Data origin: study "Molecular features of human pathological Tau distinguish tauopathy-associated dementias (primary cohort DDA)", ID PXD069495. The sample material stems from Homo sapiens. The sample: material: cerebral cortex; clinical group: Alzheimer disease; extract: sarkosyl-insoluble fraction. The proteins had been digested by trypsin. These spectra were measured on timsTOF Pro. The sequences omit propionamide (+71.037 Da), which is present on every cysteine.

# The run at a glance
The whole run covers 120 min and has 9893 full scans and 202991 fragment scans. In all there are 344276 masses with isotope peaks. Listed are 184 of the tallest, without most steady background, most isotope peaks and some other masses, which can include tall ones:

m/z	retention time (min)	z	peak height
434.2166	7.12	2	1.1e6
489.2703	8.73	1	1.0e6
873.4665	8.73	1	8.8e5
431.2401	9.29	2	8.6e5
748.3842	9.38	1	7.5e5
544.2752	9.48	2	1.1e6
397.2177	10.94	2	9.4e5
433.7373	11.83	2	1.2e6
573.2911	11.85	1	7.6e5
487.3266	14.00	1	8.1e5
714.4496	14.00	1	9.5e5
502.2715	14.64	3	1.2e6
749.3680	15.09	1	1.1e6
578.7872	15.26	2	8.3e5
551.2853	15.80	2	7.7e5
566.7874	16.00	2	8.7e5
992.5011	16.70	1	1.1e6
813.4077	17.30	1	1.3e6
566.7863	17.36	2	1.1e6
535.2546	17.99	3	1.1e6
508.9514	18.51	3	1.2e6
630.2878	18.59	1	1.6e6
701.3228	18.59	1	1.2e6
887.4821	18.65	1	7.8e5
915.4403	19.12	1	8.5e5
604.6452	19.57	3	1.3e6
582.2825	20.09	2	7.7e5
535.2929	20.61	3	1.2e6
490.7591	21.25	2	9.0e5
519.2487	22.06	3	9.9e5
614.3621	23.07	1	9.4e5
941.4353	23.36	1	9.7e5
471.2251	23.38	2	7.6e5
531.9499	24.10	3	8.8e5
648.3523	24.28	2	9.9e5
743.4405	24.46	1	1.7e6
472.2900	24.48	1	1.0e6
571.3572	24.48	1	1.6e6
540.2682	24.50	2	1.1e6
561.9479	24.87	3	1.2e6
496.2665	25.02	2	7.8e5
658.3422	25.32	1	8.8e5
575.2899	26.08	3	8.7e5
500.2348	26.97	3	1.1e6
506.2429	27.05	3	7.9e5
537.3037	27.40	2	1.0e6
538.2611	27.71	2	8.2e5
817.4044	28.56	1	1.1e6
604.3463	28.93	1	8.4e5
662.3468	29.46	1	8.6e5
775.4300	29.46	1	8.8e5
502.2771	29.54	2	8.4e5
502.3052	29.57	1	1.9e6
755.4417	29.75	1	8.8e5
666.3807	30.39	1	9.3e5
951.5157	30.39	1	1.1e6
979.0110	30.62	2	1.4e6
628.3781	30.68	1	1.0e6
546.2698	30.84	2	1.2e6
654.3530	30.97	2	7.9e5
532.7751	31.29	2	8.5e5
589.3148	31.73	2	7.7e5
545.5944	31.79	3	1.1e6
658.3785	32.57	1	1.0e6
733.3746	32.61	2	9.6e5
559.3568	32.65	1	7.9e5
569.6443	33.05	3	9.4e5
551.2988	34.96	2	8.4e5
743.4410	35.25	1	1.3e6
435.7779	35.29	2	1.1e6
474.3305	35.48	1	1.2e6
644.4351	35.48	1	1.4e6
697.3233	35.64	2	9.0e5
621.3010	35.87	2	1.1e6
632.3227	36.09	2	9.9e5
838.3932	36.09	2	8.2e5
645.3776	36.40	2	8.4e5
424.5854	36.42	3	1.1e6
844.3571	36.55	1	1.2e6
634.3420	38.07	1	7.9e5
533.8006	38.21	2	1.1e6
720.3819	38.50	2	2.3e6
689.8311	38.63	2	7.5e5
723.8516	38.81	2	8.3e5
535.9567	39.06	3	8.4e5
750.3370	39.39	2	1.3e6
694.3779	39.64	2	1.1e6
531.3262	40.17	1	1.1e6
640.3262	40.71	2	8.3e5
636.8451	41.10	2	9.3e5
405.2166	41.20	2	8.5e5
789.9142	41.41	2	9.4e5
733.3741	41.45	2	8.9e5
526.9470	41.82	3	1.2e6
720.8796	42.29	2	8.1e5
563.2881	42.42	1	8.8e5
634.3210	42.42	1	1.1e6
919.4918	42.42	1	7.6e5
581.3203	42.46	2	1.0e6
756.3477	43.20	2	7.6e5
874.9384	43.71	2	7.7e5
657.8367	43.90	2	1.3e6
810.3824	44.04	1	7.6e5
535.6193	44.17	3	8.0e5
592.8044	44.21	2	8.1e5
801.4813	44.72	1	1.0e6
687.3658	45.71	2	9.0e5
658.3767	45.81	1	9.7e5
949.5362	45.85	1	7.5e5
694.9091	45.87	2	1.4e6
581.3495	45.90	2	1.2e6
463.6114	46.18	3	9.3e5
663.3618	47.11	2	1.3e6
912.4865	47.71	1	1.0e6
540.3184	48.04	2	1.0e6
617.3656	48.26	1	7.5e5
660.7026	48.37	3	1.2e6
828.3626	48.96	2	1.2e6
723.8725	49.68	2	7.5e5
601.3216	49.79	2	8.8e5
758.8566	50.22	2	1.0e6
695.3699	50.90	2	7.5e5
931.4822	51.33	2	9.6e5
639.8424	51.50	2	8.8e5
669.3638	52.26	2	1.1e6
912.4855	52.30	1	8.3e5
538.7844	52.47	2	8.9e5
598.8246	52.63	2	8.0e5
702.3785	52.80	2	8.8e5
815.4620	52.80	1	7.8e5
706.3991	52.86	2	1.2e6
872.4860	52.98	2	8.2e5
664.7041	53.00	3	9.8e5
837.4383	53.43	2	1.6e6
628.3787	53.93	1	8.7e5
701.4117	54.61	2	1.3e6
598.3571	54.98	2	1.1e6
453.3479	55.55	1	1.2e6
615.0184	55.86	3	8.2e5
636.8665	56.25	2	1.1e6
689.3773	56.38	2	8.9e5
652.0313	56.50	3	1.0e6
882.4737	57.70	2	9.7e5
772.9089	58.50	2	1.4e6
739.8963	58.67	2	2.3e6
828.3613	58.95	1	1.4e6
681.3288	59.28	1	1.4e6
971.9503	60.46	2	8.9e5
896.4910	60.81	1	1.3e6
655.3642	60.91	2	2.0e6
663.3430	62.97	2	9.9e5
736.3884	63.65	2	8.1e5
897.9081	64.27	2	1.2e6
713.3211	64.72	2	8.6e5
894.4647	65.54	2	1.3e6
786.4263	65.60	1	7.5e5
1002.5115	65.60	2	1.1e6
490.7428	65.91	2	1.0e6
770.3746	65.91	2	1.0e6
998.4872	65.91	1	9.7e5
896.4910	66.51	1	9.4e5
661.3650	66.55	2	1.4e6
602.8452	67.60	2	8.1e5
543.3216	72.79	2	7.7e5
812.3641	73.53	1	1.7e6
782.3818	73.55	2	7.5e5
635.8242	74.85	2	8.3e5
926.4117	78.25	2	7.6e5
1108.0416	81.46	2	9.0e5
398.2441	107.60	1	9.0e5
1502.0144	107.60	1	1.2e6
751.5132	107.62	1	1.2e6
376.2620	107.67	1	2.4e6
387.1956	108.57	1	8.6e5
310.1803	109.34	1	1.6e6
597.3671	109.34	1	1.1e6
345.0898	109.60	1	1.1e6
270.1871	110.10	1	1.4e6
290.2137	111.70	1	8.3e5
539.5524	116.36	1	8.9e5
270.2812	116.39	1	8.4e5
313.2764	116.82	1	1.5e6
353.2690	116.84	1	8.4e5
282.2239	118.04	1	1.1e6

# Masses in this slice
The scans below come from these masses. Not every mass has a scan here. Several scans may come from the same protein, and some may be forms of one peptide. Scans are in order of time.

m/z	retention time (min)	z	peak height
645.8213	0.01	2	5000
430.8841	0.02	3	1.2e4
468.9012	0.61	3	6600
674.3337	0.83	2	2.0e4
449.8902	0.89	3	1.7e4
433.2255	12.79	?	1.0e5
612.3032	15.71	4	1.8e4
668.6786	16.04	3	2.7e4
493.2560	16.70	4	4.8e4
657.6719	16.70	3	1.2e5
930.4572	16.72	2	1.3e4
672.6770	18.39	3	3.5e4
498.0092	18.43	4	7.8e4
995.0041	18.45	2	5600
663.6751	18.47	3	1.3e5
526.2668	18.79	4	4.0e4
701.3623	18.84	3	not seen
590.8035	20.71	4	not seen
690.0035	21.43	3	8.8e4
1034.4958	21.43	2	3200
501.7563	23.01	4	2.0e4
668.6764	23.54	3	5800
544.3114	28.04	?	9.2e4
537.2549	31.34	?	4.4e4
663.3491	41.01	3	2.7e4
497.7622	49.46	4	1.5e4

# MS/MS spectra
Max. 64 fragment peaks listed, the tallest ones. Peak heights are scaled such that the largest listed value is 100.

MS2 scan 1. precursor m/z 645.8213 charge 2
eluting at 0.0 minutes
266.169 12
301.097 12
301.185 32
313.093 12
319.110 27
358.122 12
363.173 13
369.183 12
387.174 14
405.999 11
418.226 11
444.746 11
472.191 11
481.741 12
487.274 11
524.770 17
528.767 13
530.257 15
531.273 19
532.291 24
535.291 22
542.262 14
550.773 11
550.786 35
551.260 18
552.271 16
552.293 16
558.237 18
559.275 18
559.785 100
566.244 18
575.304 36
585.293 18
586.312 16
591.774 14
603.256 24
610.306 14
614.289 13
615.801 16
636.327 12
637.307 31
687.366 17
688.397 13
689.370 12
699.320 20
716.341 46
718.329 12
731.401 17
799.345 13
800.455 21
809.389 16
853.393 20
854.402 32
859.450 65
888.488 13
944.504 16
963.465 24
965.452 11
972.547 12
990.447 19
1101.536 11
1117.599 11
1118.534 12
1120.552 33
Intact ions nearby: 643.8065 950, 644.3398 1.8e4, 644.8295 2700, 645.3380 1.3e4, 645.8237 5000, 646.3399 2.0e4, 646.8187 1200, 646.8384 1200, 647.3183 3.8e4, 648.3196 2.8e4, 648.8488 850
Plausible peptides:
1) CGSLGNIHHKPG: 99%
Fragment ions: 301.097: b3-H2O, 301.185: y3, 319.110: b3, 550.773: b10-H2O^2, 551.260: b10-NH3^2, 559.785: b10^2, 575.304: y5, 603.256: b6, 637.307: p-NH3^2, 688.397: y6, 699.320: b7-NH3, 716.341: b7, 853.393: b8, 859.450: y8, 972.547: y9, 990.447: b9, 1101.536: b10-NH3, 1118.534: b10

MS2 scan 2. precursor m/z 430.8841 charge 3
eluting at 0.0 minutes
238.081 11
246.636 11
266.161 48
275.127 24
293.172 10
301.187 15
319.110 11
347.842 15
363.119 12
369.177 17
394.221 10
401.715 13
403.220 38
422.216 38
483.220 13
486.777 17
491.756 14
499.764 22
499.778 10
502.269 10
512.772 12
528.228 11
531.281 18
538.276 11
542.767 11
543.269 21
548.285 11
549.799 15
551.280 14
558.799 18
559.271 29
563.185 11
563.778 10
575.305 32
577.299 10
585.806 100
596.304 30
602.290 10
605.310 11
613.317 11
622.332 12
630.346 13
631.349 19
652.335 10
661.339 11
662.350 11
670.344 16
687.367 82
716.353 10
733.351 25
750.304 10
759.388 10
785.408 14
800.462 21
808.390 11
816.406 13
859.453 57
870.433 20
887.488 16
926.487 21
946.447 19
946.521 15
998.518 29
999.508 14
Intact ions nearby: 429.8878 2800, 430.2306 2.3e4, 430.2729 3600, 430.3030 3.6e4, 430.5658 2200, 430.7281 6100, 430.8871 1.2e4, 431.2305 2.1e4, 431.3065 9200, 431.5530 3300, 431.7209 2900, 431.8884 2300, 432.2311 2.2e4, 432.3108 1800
Same neutral mass as scan 1, in a different charge state and at about the same time. Shared peaks include that scan's b3, b7, y3, y5 and y8.
Plausible peptides:
1) CGSLGNIHHKPG: 98%
Fragment ions: 301.187: y3, 319.110: b3, 401.715: y7^2, 486.777: y9^2, 549.799: y11-H2O^2, 558.799: y11^2, 575.305: y5, 716.353: b7, 785.408: y7-NH3, 859.453: y8

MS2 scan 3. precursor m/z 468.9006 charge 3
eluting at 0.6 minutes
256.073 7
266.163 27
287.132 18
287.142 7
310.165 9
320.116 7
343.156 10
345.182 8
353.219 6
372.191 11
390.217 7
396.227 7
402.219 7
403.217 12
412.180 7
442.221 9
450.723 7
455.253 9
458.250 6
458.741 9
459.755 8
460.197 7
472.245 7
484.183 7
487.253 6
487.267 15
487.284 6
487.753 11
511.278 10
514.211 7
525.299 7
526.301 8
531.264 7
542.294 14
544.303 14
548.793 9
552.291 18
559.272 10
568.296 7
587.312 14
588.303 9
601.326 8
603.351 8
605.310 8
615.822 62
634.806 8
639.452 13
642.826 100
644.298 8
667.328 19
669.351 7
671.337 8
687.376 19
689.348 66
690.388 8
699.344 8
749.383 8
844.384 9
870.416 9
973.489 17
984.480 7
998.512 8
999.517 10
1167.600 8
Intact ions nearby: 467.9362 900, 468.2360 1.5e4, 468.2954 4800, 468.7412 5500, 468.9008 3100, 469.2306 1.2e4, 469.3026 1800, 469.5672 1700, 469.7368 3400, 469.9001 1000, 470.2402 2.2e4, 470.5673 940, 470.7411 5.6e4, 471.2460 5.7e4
Against scan 2, the neutral mass is about 114.05 Da heavier. Moved by the same mass, divided by the ion's charge: scan 2's y5 to 689.348 (y7 here), y7^2 to 458.741 (y9^2 here), y8 to 973.489 (y10 here), y11^2 to 615.822 (y13^2 here).
Plausible peptides:
1) CGSLGNIHHKPGGG: 99%
Fragment ions: 287.132: y4, 345.182: y7^2, 372.191: int(SLGN), 458.741: y9^2, 487.253: y10^2, 552.291: y6, 587.312: y12^2, 615.822: y13^2, 689.348: y7, 973.489: y10

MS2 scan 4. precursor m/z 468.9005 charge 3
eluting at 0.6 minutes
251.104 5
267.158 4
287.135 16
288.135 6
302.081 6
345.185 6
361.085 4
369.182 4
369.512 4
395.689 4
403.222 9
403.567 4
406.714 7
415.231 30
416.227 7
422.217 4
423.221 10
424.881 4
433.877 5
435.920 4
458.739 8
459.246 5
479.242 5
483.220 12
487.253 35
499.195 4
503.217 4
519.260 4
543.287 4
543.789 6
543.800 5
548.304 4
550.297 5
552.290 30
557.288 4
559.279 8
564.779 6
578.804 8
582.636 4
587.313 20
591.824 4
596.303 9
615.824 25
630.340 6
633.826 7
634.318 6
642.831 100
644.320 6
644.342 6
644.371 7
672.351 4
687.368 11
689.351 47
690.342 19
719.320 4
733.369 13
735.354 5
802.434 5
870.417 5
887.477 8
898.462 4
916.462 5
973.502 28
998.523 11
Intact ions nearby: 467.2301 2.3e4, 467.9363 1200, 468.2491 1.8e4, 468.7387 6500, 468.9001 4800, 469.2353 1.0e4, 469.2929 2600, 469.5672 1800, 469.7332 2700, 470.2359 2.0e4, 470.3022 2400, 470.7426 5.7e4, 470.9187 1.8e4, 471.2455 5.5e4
The same precursor as scan 3 and at about the same time. Recurring here: scan 3's y4, y6, y7, y9^2, y10, y10^2, y12^2 and y13^2.
Plausible peptides:
1) CGSLGNIHHKPGGG: 99%
Fragment ions: 287.135: y4, 403.222: int(HHK), 415.231: y5, 422.217: int(GNIH), 458.739: y9^2, 487.253: y10^2, 543.789: y11^2, 552.290: y6, 578.804: y12-NH3^2, 587.313: y12^2, 615.824: y13^2, 689.351: y7, 802.434: y8, 973.502: y10

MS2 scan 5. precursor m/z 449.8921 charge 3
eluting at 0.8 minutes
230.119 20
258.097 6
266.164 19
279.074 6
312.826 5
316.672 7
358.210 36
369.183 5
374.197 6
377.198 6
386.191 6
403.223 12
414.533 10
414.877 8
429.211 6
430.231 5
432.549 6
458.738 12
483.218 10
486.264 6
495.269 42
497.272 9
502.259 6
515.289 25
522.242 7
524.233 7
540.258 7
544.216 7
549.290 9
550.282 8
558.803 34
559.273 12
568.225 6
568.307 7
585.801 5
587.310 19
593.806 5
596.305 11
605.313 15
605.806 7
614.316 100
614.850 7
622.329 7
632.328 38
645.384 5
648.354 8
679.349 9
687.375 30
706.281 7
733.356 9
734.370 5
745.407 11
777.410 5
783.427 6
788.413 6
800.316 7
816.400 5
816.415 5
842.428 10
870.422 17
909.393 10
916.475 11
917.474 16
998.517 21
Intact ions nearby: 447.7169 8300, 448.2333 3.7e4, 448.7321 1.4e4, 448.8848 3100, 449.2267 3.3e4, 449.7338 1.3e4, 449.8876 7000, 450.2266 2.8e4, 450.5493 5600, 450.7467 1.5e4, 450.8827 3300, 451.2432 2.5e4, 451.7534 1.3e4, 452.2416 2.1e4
Relative to scan 2, the neutral mass is about 57.02 Da heavier. Shifted by that mass, divided by the ion's charge: that scan's y3 to 358.210 (y4 here), y5 to 632.328 (y6 here), y7^2 to 430.231 (y8^2 here), y8 to 916.475 (y9 here), y9^2 to 515.289 (y10^2 here).
Plausible peptides:
1) CGSLGNIHHKPGG: 99%
Fragment ions: 316.672: y6^2, 358.210: y4, 403.223: int(HHK), 430.231: y8^2, 458.738: y9^2, 495.269: y5, 515.289: y10^2, 550.282: y11-NH3^2, 558.803: y11^2, 587.310: y12^2, 632.328: y6, 745.407: y7, 842.428: y8-NH3, 916.475: y9

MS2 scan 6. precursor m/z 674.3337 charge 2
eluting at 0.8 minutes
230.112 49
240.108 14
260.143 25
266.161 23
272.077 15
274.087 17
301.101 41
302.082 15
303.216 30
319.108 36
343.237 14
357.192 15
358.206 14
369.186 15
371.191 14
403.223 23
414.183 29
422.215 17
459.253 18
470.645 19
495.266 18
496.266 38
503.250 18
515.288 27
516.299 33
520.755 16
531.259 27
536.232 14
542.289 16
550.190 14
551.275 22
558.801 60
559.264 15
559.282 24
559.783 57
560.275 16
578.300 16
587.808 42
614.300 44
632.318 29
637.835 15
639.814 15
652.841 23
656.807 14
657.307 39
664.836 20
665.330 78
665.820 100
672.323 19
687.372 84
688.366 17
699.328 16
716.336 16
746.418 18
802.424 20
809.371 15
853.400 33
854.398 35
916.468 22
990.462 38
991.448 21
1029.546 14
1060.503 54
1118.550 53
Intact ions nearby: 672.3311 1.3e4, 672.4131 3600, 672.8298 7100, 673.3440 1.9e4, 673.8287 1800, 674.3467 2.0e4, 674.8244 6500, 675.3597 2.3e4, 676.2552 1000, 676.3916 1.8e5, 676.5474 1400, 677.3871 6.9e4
Same neutral mass as scan 5, at another charge and at about the same time. The peaks in common include scan 5's y4, y5, y6, y9, y10^2 and y11^2.
Plausible peptides:
1) CGSLGNIHHKPGG: 99%
Fragment ions: 230.112: y3, 266.161: int(HK), 301.101: b3-H2O, 319.108: b3, 358.206: y4, 414.183: b4-H2O, 422.215: int(GNIH), 495.266: y5, 515.288: y10^2, 516.299: int(IHHK), 551.275: b10-NH3^2, 558.801: y11^2, 559.783: b10^2, 578.300: y12-H2O^2, 632.318: y6, 665.330: p-H2O^2, 665.820: p-NH3^2, 716.336: b7, 853.400: b8, 854.398: b8+i, 916.468: y9, 990.462: b9, 1029.546: y10, 1118.550: b10

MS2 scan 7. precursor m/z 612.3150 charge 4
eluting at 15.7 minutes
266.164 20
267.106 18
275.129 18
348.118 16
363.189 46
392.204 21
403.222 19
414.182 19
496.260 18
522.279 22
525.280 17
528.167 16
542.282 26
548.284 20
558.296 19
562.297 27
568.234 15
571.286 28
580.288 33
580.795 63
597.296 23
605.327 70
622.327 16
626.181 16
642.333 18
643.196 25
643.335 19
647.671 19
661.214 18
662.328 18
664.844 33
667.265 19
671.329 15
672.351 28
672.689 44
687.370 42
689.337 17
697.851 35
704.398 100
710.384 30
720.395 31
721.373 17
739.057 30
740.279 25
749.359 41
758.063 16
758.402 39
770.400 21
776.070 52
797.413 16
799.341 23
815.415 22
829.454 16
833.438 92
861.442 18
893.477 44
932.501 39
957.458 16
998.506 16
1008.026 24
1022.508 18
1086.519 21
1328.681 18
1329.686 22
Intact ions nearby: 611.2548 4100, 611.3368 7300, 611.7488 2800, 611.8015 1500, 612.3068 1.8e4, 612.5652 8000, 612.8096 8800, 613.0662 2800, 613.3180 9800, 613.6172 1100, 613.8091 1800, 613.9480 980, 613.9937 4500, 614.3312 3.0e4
Plausible peptides:
1) CGSLGNIHHKPGGGQVEVK(+114.04)SEK: 90%
Fragment ions: 363.189: y3, 392.204: y10^3, 403.222: int(HHK), 414.182: b4-H2O, 522.279: y8-NH3^2, 605.327: y4, 664.844: y12^2, 672.351: y18^3, 672.689: y18^3+i, 687.370: y5-NH3, 704.398: y5, 739.057: y20^3, 749.359: b15-NH3^2, 758.063: y21^3, 758.402: y21^3+i, 797.413: y14^2, 815.415: y6-H2O, 833.438: y6, 932.501: y7, 1008.026: y18^2, 1328.681: y12, 1329.686: y12+i

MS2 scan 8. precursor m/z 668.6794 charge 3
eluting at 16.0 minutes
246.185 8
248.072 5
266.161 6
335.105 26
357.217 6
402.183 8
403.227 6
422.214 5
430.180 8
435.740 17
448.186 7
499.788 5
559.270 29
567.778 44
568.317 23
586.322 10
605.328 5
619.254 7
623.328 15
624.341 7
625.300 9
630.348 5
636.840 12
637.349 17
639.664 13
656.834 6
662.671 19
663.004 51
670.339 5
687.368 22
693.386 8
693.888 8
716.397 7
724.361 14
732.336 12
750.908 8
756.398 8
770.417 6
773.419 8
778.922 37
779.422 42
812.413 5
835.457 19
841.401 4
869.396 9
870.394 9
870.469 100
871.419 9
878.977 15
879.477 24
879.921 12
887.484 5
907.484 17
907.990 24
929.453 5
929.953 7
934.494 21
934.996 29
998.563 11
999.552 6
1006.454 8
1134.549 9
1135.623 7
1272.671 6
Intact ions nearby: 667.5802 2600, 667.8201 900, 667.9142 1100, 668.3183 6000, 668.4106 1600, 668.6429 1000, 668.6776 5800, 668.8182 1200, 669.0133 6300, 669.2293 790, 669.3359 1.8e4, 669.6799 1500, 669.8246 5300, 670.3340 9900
Plausible peptides: none found

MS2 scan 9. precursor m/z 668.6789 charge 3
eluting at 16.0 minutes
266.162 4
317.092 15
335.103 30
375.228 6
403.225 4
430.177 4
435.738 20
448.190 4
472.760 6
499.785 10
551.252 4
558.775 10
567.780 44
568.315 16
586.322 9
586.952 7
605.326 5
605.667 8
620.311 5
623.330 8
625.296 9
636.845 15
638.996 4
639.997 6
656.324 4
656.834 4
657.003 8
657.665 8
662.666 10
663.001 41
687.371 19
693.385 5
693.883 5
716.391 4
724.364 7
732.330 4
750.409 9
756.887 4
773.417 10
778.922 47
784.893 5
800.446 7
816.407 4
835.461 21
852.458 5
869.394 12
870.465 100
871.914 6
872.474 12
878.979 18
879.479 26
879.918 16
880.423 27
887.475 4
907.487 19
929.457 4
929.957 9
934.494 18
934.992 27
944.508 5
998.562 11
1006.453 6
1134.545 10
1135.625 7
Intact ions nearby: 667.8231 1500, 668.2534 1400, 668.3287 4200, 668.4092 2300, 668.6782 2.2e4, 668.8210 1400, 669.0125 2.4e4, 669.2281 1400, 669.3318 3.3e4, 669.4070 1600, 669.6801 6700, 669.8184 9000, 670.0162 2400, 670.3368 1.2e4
Plausible peptides: not identified

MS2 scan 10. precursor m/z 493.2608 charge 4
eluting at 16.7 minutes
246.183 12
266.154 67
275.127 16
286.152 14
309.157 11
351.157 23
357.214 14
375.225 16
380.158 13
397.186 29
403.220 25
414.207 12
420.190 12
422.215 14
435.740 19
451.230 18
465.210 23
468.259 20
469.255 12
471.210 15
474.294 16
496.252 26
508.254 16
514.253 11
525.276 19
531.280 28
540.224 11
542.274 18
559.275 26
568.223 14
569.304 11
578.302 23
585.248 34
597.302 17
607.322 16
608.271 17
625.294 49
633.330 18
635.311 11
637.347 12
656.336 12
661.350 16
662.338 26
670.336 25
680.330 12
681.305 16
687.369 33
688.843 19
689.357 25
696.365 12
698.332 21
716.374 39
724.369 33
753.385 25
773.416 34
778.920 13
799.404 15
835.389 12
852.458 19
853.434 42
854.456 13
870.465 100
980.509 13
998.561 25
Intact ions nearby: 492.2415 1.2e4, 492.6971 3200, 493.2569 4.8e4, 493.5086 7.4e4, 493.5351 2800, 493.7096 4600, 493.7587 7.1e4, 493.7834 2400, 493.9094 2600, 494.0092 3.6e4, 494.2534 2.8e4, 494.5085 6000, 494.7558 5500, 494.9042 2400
Plausible peptides:
1) CGS(-18.01)LGNIHHKPGGGQVEVK: 85%
Fragment ions: 246.183: y2, 357.214: y3-H2O, 375.225: y3, 397.186: int(PGGGQ), 403.220: int(HHK), 422.215: int(GNIH), 435.740: y9^2, 471.210: b5, 474.294: y4, 496.252: int(PGGGQV), 568.223: b6-NH3, 585.248: b6, 670.336: a7, 680.330: b7-H2O, 681.305: b7-NH3, 698.332: b7, 773.416: y8, 778.920: y15^2, 835.389: b8, 852.458: y9-H2O, 853.434: y9-NH3, 870.465: y9, 998.561: y10

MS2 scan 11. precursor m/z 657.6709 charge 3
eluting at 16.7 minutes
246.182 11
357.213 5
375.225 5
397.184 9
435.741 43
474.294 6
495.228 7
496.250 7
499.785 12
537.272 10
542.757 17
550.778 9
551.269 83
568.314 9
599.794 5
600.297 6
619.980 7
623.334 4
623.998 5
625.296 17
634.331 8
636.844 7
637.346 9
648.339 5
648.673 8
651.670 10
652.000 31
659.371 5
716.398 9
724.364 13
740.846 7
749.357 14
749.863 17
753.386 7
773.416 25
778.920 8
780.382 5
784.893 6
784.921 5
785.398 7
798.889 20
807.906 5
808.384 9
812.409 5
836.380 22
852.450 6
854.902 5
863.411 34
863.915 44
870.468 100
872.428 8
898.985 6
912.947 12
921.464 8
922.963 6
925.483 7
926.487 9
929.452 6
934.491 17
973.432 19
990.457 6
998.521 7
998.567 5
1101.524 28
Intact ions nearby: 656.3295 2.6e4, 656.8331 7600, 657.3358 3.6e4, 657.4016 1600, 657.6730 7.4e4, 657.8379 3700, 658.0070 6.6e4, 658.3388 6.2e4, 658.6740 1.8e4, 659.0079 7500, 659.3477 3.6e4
Plausible peptides:
1) CGSLGN(-17.03)IHHKPGGGQVEVK: 40%
Fragment ions: 246.182: y2, 357.213: y3-H2O, 375.225: y3, 397.184: int(PGGGQ), 435.741: y9^2, 474.294: y4, 496.250: int(PGGGQV), 499.785: y10^2, 542.757: b10-NH3^2, 551.269: b10^2, 568.314: y11^2, 599.794: b11^2, 600.297: b11^2+i, 636.844: y12^2, 637.346: y12^2+i, 651.670: p-H2O^3, 652.000: p-NH3^3, 659.371: y6, 716.398: y7, 740.846: b15-NH3^2, 749.357: b15^2, 749.863: b15^2+i, 773.416: y8, 798.889: b16^2, 808.384: a8, 836.380: b8, 852.450: y9-H2O, 854.902: b17-NH3^2, 863.411: b17^2, 863.915: b17^2+i, 870.468: y9, 898.985: y18^2, 912.947: b18^2, 973.432: b9, 998.567: y10, 1101.524: b10

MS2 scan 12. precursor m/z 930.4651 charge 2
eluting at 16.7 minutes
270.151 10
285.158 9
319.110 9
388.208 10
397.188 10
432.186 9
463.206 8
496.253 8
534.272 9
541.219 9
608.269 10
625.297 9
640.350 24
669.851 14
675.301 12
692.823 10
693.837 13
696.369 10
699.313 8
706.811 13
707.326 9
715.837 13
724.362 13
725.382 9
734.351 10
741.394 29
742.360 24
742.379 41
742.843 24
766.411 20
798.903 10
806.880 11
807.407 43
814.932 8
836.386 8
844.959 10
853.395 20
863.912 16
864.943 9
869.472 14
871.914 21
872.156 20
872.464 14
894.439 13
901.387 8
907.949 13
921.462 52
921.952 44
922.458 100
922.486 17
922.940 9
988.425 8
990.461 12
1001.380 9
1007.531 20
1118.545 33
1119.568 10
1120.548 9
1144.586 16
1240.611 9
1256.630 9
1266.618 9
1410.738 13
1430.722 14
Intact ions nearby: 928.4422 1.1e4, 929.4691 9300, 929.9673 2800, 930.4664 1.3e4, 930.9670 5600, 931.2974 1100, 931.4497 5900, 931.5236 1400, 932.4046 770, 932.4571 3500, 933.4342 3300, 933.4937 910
Compared with scan 3, this peptide measures about 455.24 Da heavier. Moved by the same mass, divided by the ion's charge: scan 3's y4 to 742.379 (y8 here), y6 to 1007.531 (y10 here), y7 to 1144.586 (y11 here), y12^2 to 814.932 (y16^2 here).
Plausible peptides:
1) CGSLGNIHHKPGGGQVEV: 99%
Fragment ions: 285.158: int(LGN), 319.110: b3, 388.208: int(IHH), 432.186: b4, 496.253: int(PGGGQV), 693.837: b14^2, 699.313: b7-NH3, 724.362: y8-H2O, 742.379: y8, 798.903: b16-NH3^2, 807.407: b16^2, 814.932: y16^2, 836.386: b8-NH3, 853.395: b8, 871.914: b17^2, 921.462: p-H2O^2, 921.952: p-NH3^2, 990.461: b9, 1007.531: y10, 1118.545: b10, 1144.586: y11, 1410.738: y14-H2O

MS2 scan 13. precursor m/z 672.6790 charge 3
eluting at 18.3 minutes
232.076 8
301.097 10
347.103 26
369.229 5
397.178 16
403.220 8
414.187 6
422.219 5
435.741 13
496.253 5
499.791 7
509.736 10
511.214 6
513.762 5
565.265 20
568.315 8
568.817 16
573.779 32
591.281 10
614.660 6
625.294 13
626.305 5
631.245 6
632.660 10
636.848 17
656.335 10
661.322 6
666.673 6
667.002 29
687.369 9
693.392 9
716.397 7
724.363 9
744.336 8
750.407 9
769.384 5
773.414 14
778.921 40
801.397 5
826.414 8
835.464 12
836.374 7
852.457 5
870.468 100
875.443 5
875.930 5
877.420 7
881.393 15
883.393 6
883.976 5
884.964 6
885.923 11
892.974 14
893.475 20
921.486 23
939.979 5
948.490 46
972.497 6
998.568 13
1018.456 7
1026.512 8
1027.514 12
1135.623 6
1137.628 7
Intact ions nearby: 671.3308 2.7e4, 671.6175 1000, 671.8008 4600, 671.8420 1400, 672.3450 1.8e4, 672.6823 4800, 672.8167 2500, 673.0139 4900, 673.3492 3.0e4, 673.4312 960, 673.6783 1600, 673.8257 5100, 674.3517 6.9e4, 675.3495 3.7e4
Relative to scan 10, this peptide measures about 46.00 Da heavier. The peaks in common include scan 10's y8, y9, y9^2, y10 and y15^2. Moved by the same mass: scan 10's b6 to 631.245, b7 to 744.336, b8 to 881.393.
Plausible peptides:
1) CGS(+27.99)LGNIHHKPGGGQVEVK: 90%
Fragment ions: 232.076: b2, 347.103: b3, 403.220: int(HHK), 422.219: int(GNIH), 435.741: y9^2, 496.253: int(PGGGQV), 499.791: y10^2, 509.736: b9^2, 565.265: b10-NH3^2, 568.315: y11^2, 573.779: b10^2, 614.660: y18^3, 631.245: b6, 636.848: y12^2, 666.673: p-H2O^3, 667.002: p-NH3^3, 693.392: y13^2, 716.397: y7, 744.336: b7, 750.407: y14^2, 773.414: y8, 778.921: y15^2, 835.464: y16^2, 852.457: y9-H2O, 870.468: y9, 877.420: b17-NH3^2, 881.393: b8, 883.976: y17-H2O^2, 885.923: b17^2, 892.974: y17^2, 893.475: y17^2+i, 921.486: y18^2, 998.568: y10, 1018.456: b9, 1135.623: y11

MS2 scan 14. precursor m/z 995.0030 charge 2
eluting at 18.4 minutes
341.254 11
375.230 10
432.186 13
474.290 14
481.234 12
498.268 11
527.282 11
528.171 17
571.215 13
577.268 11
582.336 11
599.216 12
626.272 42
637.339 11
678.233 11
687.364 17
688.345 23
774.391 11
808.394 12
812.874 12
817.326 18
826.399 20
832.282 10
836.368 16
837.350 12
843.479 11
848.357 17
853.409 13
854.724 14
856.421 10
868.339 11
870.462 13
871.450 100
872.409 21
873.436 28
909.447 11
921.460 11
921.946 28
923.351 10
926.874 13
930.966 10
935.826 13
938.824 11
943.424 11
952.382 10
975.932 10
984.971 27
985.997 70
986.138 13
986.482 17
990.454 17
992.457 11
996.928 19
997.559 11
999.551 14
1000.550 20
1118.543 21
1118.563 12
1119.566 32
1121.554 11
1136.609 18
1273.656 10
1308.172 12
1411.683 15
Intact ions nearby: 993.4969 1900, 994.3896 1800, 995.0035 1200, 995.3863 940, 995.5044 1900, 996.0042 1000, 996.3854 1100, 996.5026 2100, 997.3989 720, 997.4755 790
Compared with scan 12, the neutral mass is about 129.08 Da heavier. Shared peaks include that scan's b4, b8, b9 and b10. Shifted by that mass: scan 12's y8 to 871.450 (y9 here), y10 to 1136.609 (y11 here), y11 to 1273.656 (y12 here).
Plausible peptides:
1) CGSLGNIHHKPGGGQ(+0.98)VEVK: 95%
Fragment ions: 375.230: y3, 432.186: b4, 474.290: y4, 637.339: y12^2, 774.391: y8, 836.368: b8-NH3, 853.409: b8, 870.462: y17-H2O^2, 871.450: y9, 872.409: b17^2, 921.946: b18^2, 985.997: p-H2O^2, 986.482: p-NH3^2, 990.454: b9, 999.551: y10, 1118.543: b10, 1119.566: y11-NH3, 1136.609: y11, 1273.656: y12

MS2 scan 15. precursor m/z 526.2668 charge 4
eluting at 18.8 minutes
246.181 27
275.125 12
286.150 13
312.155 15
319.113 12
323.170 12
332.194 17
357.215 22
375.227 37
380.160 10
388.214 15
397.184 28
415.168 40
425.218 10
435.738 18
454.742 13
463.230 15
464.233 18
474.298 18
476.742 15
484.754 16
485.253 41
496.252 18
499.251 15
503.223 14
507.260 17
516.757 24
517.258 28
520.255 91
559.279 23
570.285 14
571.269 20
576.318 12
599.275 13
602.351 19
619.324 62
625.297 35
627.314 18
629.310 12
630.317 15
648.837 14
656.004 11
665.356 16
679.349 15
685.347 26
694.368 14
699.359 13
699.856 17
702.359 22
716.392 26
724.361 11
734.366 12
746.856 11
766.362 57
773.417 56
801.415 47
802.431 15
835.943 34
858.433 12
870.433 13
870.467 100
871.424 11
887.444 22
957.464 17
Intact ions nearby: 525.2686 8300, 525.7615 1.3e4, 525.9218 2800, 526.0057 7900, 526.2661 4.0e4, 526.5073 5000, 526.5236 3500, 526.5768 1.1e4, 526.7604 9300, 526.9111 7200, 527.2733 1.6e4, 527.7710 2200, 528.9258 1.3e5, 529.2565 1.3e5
Relative to scan 13, this peptide measures about 86.02 Da heavier. The peaks in common include scan 13's y7, y8, y9 and y9^2.
Plausible peptides:
1) CGSLGNIHHK(+114.03)PGGGQVEVK: 80%
Fragment ions: 246.181: y2, 319.113: b3, 357.215: y3-H2O, 375.227: y3, 397.184: int(PGGGQ), 435.738: y9^2, 474.298: y4, 496.252: int(PGGGQV), 602.351: y5, 685.347: y12-NH3^2, 699.359: y7-NH3, 716.392: y7, 773.417: y8, 835.943: y15^2, 870.467: y9

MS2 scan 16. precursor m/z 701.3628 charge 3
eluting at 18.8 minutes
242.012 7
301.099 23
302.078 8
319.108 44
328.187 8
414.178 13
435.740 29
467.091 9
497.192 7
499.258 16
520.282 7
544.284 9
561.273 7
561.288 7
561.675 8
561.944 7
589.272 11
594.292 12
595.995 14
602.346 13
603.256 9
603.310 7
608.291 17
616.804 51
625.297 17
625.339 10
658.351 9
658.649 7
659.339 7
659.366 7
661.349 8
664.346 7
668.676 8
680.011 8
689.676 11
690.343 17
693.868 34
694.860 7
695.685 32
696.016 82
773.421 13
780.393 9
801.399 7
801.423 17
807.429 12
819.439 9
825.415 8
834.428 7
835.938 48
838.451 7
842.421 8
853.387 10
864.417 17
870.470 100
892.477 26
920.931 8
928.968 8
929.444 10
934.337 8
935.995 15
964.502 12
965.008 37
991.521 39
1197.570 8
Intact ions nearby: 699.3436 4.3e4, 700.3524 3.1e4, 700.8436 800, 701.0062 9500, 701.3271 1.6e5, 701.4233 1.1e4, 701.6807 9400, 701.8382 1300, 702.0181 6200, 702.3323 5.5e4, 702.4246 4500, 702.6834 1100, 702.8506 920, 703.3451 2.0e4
Compared with scan 13, the neutral mass is about 86.05 Da heavier. The peaks in common include scan 13's y8, y9 and y9^2. Shifted by that mass, divided by the ion's charge: that scan's b10^2 to 616.804, y17^2 to 935.995, y18^2 to 964.502.
Plausible peptides:
1) CGSLGNIHHK(+114.04)PGGGQVEVK: 90%
Fragment ions: 301.099: b3-H2O, 319.108: b3, 328.187: int(VEV), 414.178: b4-H2O, 435.740: y9^2, 602.346: y5, 603.256: b6, 608.291: b10-NH3^2, 616.804: b10^2, 625.339: y11^2, 659.366: y6, 693.868: y12^2, 695.685: p-NH3^3, 773.421: y8, 807.429: y14^2, 835.938: y15^2, 853.387: b8, 864.417: b16^2, 870.470: y9, 892.477: y16^2, 935.995: y17^2, 964.502: y18^2

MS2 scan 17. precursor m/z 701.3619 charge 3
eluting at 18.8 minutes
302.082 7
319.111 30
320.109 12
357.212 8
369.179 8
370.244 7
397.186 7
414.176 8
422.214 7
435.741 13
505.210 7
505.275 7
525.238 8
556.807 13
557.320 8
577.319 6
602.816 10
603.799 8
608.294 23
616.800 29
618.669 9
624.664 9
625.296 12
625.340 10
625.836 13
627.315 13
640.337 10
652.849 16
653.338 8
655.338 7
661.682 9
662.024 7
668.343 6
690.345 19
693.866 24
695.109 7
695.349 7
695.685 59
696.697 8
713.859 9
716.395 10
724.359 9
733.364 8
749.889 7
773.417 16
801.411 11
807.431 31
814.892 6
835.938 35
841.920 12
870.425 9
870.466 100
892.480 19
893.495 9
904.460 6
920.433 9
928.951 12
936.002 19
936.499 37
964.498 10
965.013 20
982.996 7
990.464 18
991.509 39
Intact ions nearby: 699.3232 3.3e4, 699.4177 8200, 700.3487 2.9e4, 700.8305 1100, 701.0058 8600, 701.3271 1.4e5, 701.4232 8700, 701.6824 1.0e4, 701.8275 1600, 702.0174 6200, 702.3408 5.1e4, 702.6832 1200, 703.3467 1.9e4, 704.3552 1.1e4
Same precursor as scan 16 and at about the same time. Shared peaks include that scan's y9^2, y11^2, y12^2, y14^2, y15^2, y16^2, y17^2 and y18^2.
Plausible peptides:
1) CGSLGNIHHK(+114.04)PGGGQVEVK: 90%
Fragment ions: 319.111: b3, 357.212: y3-H2O, 397.186: int(PGGGQ), 414.176: b4-H2O, 422.214: int(GNIH), 435.741: y9^2, 556.807: y10^2, 608.294: b10-NH3^2, 616.800: b10^2, 625.340: y11^2, 625.836: y11^2+i, 693.866: y12^2, 695.349: p-H2O^3, 695.685: p-NH3^3, 716.395: y7, 773.417: y8, 807.431: y14^2, 814.892: b15^2, 835.938: y15^2, 870.466: y9, 892.480: y16^2, 920.433: b17-NH3^2, 928.951: b17^2, 936.002: y17^2, 936.499: y17^2+i, 964.498: y18^2, 990.464: b9

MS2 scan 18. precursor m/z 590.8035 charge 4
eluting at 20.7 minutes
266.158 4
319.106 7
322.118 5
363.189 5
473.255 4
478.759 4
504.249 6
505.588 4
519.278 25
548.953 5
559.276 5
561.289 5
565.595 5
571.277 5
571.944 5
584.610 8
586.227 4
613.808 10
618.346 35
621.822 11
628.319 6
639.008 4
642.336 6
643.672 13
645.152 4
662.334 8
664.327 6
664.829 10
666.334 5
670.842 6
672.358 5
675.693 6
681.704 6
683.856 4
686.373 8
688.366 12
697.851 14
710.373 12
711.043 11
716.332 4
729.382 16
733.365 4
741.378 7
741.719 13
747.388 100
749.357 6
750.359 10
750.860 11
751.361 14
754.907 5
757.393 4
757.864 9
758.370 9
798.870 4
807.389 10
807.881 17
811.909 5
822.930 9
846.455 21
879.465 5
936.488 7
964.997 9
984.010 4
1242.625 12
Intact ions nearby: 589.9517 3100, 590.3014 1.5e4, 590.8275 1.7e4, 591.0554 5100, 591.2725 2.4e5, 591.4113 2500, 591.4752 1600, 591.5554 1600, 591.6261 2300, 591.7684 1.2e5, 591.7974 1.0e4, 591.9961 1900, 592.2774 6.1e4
Compared with scan 7, this peptide measures about 86.05 Da lighter. The peaks in common include scan 7's y3. Moved by the same mass: scan 7's y4 to 519.278, y5 to 618.346, y6 to 747.388, y7 to 846.455, y12 to 1242.625.
Plausible peptides:
1) CGSLGNIHHKPGGGQVEVK(+27.99)SEK: 85%
2) CGSLGNIHHKPGGGQVEVKS(+27.99)EK: 5%
Too few site-determining ions to place the modification firmly.
Fragment ions under the best match: 319.106: b3, 363.189: y3, 478.759: y8-H2O^2, 505.588: b15^3, 519.278: y4, 548.953: y15^3, 586.227: b6-NH3, 618.346: y5, 621.822: y12^2, 643.672: y18^3, 710.373: y20^3, 716.332: b7, 729.382: y21^3, 747.388: y6, 749.357: b15-NH3^2, 757.864: b15^2, 758.370: b15^2+i, 807.389: b16^2, 822.930: y15^2, 846.455: y7, 879.465: y16^2, 936.488: y17^2, 964.997: y18^2, 1242.625: y12

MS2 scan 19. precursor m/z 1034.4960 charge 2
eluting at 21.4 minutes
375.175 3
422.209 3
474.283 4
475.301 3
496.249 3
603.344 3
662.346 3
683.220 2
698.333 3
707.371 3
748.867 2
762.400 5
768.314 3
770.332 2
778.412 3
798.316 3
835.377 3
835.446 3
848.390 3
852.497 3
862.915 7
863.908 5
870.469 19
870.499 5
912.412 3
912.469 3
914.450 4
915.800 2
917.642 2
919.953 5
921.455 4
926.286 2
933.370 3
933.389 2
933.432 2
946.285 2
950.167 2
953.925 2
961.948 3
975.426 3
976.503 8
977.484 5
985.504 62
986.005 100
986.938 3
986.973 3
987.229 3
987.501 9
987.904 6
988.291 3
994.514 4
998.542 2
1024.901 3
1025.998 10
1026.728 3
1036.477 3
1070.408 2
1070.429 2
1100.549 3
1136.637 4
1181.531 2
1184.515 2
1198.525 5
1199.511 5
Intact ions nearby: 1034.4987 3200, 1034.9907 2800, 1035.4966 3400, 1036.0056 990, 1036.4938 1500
Against scan 13, this peptide measures about 51.96 Da heavier. Recurring here: that scan's y9 and y16^2. Moved by the same mass: that scan's b6 to 683.220, b8 to 933.370, b9 to 1070.429.
Plausible peptides:
1) CGS(+79.97)LGNIHHKPGGGQVEVK: 90%
Fragment ions: 474.283: y4, 496.249: int(PGGGQV), 683.220: b6, 698.333: b7-H3PO4, 748.867: b15-H3PO4^2, 835.377: b8-H3PO4, 835.446: y16^2, 862.915: b17-H3PO4^2, 870.469: y9, 912.469: b18-H3PO4^2, 933.370: b8, 985.504: p-H3PO4^2, 986.005: p-H3PO4^2+i, 1025.998: p-NH3^2, 1070.429: b9, 1100.549: b10-H3PO4, 1198.525: b10

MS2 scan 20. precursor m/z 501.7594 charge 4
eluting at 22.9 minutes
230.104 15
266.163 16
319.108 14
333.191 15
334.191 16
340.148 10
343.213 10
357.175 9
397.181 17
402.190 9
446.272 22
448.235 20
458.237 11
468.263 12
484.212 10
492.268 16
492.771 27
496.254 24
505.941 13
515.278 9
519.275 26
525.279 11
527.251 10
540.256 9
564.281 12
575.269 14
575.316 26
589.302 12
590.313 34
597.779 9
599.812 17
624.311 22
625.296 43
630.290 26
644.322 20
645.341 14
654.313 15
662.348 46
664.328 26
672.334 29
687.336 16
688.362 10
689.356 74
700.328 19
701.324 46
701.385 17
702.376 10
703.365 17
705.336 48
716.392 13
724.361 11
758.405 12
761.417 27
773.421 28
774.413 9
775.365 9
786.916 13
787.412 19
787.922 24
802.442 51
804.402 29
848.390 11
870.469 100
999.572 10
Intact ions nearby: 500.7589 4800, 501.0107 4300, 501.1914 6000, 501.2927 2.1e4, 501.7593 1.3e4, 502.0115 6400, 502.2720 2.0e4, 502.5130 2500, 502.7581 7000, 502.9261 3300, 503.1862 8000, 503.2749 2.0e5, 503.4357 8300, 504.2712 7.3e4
Plausible peptides:
1) CGSLGNIH(+15.99)HKPGGGQVEVK: 15%
2) CGSLGNIHH(+15.99)KPGGGQVEVK: 15%
3) CGSLGNIHHKP(+15.99)GGGQVEVK: 5%
Too few site-determining ions to place the modification firmly.
Fragment ions under the best match: 319.108: b3, 505.941: y14^3, 664.328: b13-H2O^2, 701.385: y13^2, 716.392: y7, 758.405: y14^2, 773.421: y8, 786.916: y15^2, 787.412: y15^2+i, 870.469: y9

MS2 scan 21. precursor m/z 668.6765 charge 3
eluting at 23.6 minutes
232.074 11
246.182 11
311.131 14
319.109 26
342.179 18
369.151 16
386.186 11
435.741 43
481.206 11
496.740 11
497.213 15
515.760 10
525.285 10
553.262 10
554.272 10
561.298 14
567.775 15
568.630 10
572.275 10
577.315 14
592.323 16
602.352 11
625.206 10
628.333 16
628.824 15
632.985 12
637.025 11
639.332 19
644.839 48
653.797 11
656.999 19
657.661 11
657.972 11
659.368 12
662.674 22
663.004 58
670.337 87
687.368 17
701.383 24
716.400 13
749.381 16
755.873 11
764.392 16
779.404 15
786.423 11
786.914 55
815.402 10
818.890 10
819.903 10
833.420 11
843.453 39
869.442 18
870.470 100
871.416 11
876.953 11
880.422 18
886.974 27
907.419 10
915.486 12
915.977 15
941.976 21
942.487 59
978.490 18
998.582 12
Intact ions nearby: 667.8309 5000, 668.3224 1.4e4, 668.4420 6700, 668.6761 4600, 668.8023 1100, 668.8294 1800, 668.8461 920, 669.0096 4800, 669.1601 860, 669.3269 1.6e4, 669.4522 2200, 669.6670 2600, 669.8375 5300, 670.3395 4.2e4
Plausible peptides:
1) CGSLGNIHH(+15.99)KPGGGQVEVK: 35%
2) CGSLGNIH(+15.99)HKPGGGQVEVK: 35%
Too few site-determining ions to place the modification firmly.
Fragment ions under the best match: 232.074: b2, 246.182: y2, 319.109: b3, 342.179: int(GGQV), 435.741: y9^2, 567.775: b10^2, 602.352: y5, 644.839: y12^2, 659.368: y6, 662.674: p-H2O^3, 663.004: p-NH3^3, 701.383: y13^2, 716.400: y7, 786.914: y15^2, 815.402: b16^2, 843.453: y16^2, 870.470: y9, 871.416: b17-NH3^2, 886.974: y17^2, 915.486: y18^2, 998.582: y10

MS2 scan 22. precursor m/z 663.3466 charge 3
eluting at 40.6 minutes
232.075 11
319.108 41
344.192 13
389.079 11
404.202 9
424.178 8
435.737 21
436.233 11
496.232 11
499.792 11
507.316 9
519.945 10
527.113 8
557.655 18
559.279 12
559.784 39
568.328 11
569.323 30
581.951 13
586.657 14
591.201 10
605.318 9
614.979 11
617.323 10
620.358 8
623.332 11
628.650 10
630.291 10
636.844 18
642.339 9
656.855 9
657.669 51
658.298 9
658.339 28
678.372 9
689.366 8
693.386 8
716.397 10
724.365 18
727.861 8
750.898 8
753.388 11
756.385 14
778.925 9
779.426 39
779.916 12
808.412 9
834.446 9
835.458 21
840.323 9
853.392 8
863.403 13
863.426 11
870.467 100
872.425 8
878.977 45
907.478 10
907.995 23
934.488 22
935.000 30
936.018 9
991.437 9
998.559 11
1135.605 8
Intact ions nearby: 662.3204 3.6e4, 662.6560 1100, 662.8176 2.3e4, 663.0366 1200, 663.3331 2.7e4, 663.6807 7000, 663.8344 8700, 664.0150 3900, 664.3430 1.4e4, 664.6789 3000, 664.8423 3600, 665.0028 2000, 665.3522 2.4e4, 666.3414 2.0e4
Compared with scan 14, the neutral mass is about 0.97 Da lighter. The peaks in common include that scan's b8. Shifted by that mass, divided by the ion's charge: scan 14's y9 to 870.467, y10 to 998.559, y12^2 to 636.844.
Plausible peptides:
1) CGSLGNIHHKPGGGQVEVK: 99%
Fragment ions: 232.075: b2, 319.108: b3, 435.737: y9^2, 499.792: y10^2, 559.784: b10^2, 636.844: y12^2, 642.339: y6-NH3, 657.669: p-NH3^3, 693.386: y13^2, 716.397: y7, 756.385: y8-NH3, 778.925: y15^2, 835.458: y16^2, 853.392: b8, 863.403: b17-NH3^2, 870.467: y9, 878.977: y17^2, 907.478: y18^2, 998.559: y10, 1135.605: y11

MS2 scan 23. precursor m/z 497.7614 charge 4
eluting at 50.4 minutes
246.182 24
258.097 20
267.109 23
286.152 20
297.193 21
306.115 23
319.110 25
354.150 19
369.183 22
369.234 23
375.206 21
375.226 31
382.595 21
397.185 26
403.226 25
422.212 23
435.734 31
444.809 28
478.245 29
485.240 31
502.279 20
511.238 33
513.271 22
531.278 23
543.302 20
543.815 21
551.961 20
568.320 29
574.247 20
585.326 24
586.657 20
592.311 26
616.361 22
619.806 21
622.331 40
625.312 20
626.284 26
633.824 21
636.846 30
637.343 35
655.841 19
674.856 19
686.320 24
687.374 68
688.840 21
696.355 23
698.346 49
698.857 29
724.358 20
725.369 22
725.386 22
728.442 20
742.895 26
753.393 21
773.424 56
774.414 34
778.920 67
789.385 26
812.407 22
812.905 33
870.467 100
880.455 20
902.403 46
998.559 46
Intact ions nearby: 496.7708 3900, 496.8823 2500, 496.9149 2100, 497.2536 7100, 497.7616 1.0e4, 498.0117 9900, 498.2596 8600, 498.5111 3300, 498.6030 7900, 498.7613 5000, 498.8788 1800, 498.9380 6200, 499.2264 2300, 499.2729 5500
The same neutral mass as scan 22, in a different charge state, but 10 min later. The peaks in common include that scan's b3, y9, y9^2, y10, y12^2 and y15^2.
Plausible peptides:
1) CGSLGNIHHKPGGGQVEVK: 99%
Fragment ions: 246.182: y2, 319.110: b3, 375.226: y3, 397.185: int(PGGGQ), 435.734: y9^2, 568.320: y11^2, 585.326: y5-NH3, 636.846: y12^2, 637.343: y12^2+i, 773.424: y8, 778.920: y15^2, 870.467: y9, 998.559: y10

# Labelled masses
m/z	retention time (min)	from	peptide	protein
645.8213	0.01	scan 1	CGSLGNIHHKPG	MAPT
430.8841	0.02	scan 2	CGSLGNIHHKPG	MAPT
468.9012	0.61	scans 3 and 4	CGSLGNIHHKPGGG	MAPT
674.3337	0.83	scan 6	CGSLGNIHHKPGG	MAPT
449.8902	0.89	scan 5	CGSLGNIHHKPGG	MAPT
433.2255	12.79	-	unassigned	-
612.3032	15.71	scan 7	CGSLGNIHHKPGGGQVEVK(+114.04)SEK	MAPT
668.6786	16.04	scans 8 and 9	unassigned	-
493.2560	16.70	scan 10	CGS(-18.01)LGNIHHKPGGGQVEVK	MAPT
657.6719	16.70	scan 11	CGSLGN(-17.03)IHHKPGGGQVEVK (only a guess)	MAPT, if the peptide is right
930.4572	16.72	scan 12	CGSLGNIHHKPGGGQVEV	MAPT
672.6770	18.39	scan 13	CGS(+27.99)LGNIHHKPGGGQVEVK	MAPT
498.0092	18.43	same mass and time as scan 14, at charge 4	CGSLGNIHHKPGGGQ(+0.98)VEVK	MAPT
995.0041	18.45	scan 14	CGSLGNIHHKPGGGQ(+0.98)VEVK	MAPT
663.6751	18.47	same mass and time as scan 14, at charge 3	CGSLGNIHHKPGGGQ(+0.98)VEVK	MAPT
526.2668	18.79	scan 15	CGSLGNIHHK(+114.03)PGGGQVEVK (uncertain)	MAPT, if the peptide is right
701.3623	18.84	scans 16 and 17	CGSLGNIHHK(+114.04)PGGGQVEVK	MAPT
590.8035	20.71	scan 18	CGSLGNIHHKPGGGQVEVK(+27.99)SEK (site uncertain)	MAPT
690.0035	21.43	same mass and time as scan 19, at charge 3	CGS(+79.97)LGNIHHKPGGGQVEVK	MAPT
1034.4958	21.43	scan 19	CGS(+79.97)LGNIHHKPGGGQVEVK	MAPT
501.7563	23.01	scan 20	CGSLGNIH(+15.99)HKPGGGQVEVK (only a guess)	MAPT, if the peptide is right
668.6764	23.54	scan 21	CGSLGNIHH(+15.99)KPGGGQVEVK (only a guess)	MAPT, if the peptide is right
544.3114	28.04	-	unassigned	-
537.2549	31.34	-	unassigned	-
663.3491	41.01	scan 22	CGSLGNIHHKPGGGQVEVK	MAPT
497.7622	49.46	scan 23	CGSLGNIHHKPGGGQVEVK	MAPT

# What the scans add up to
- Scans 1, 2, 3, 4, 5, 6, 7, 10, 12, 13, 14, 16, 17, 18, 19, 22 and 23: 6 peptides of Microtubule-associated protein tau (MAPT, P10636). These scans cover residues 639-660 of its 758 residues. Scans 11, 15, 20 and 21 may belong here too.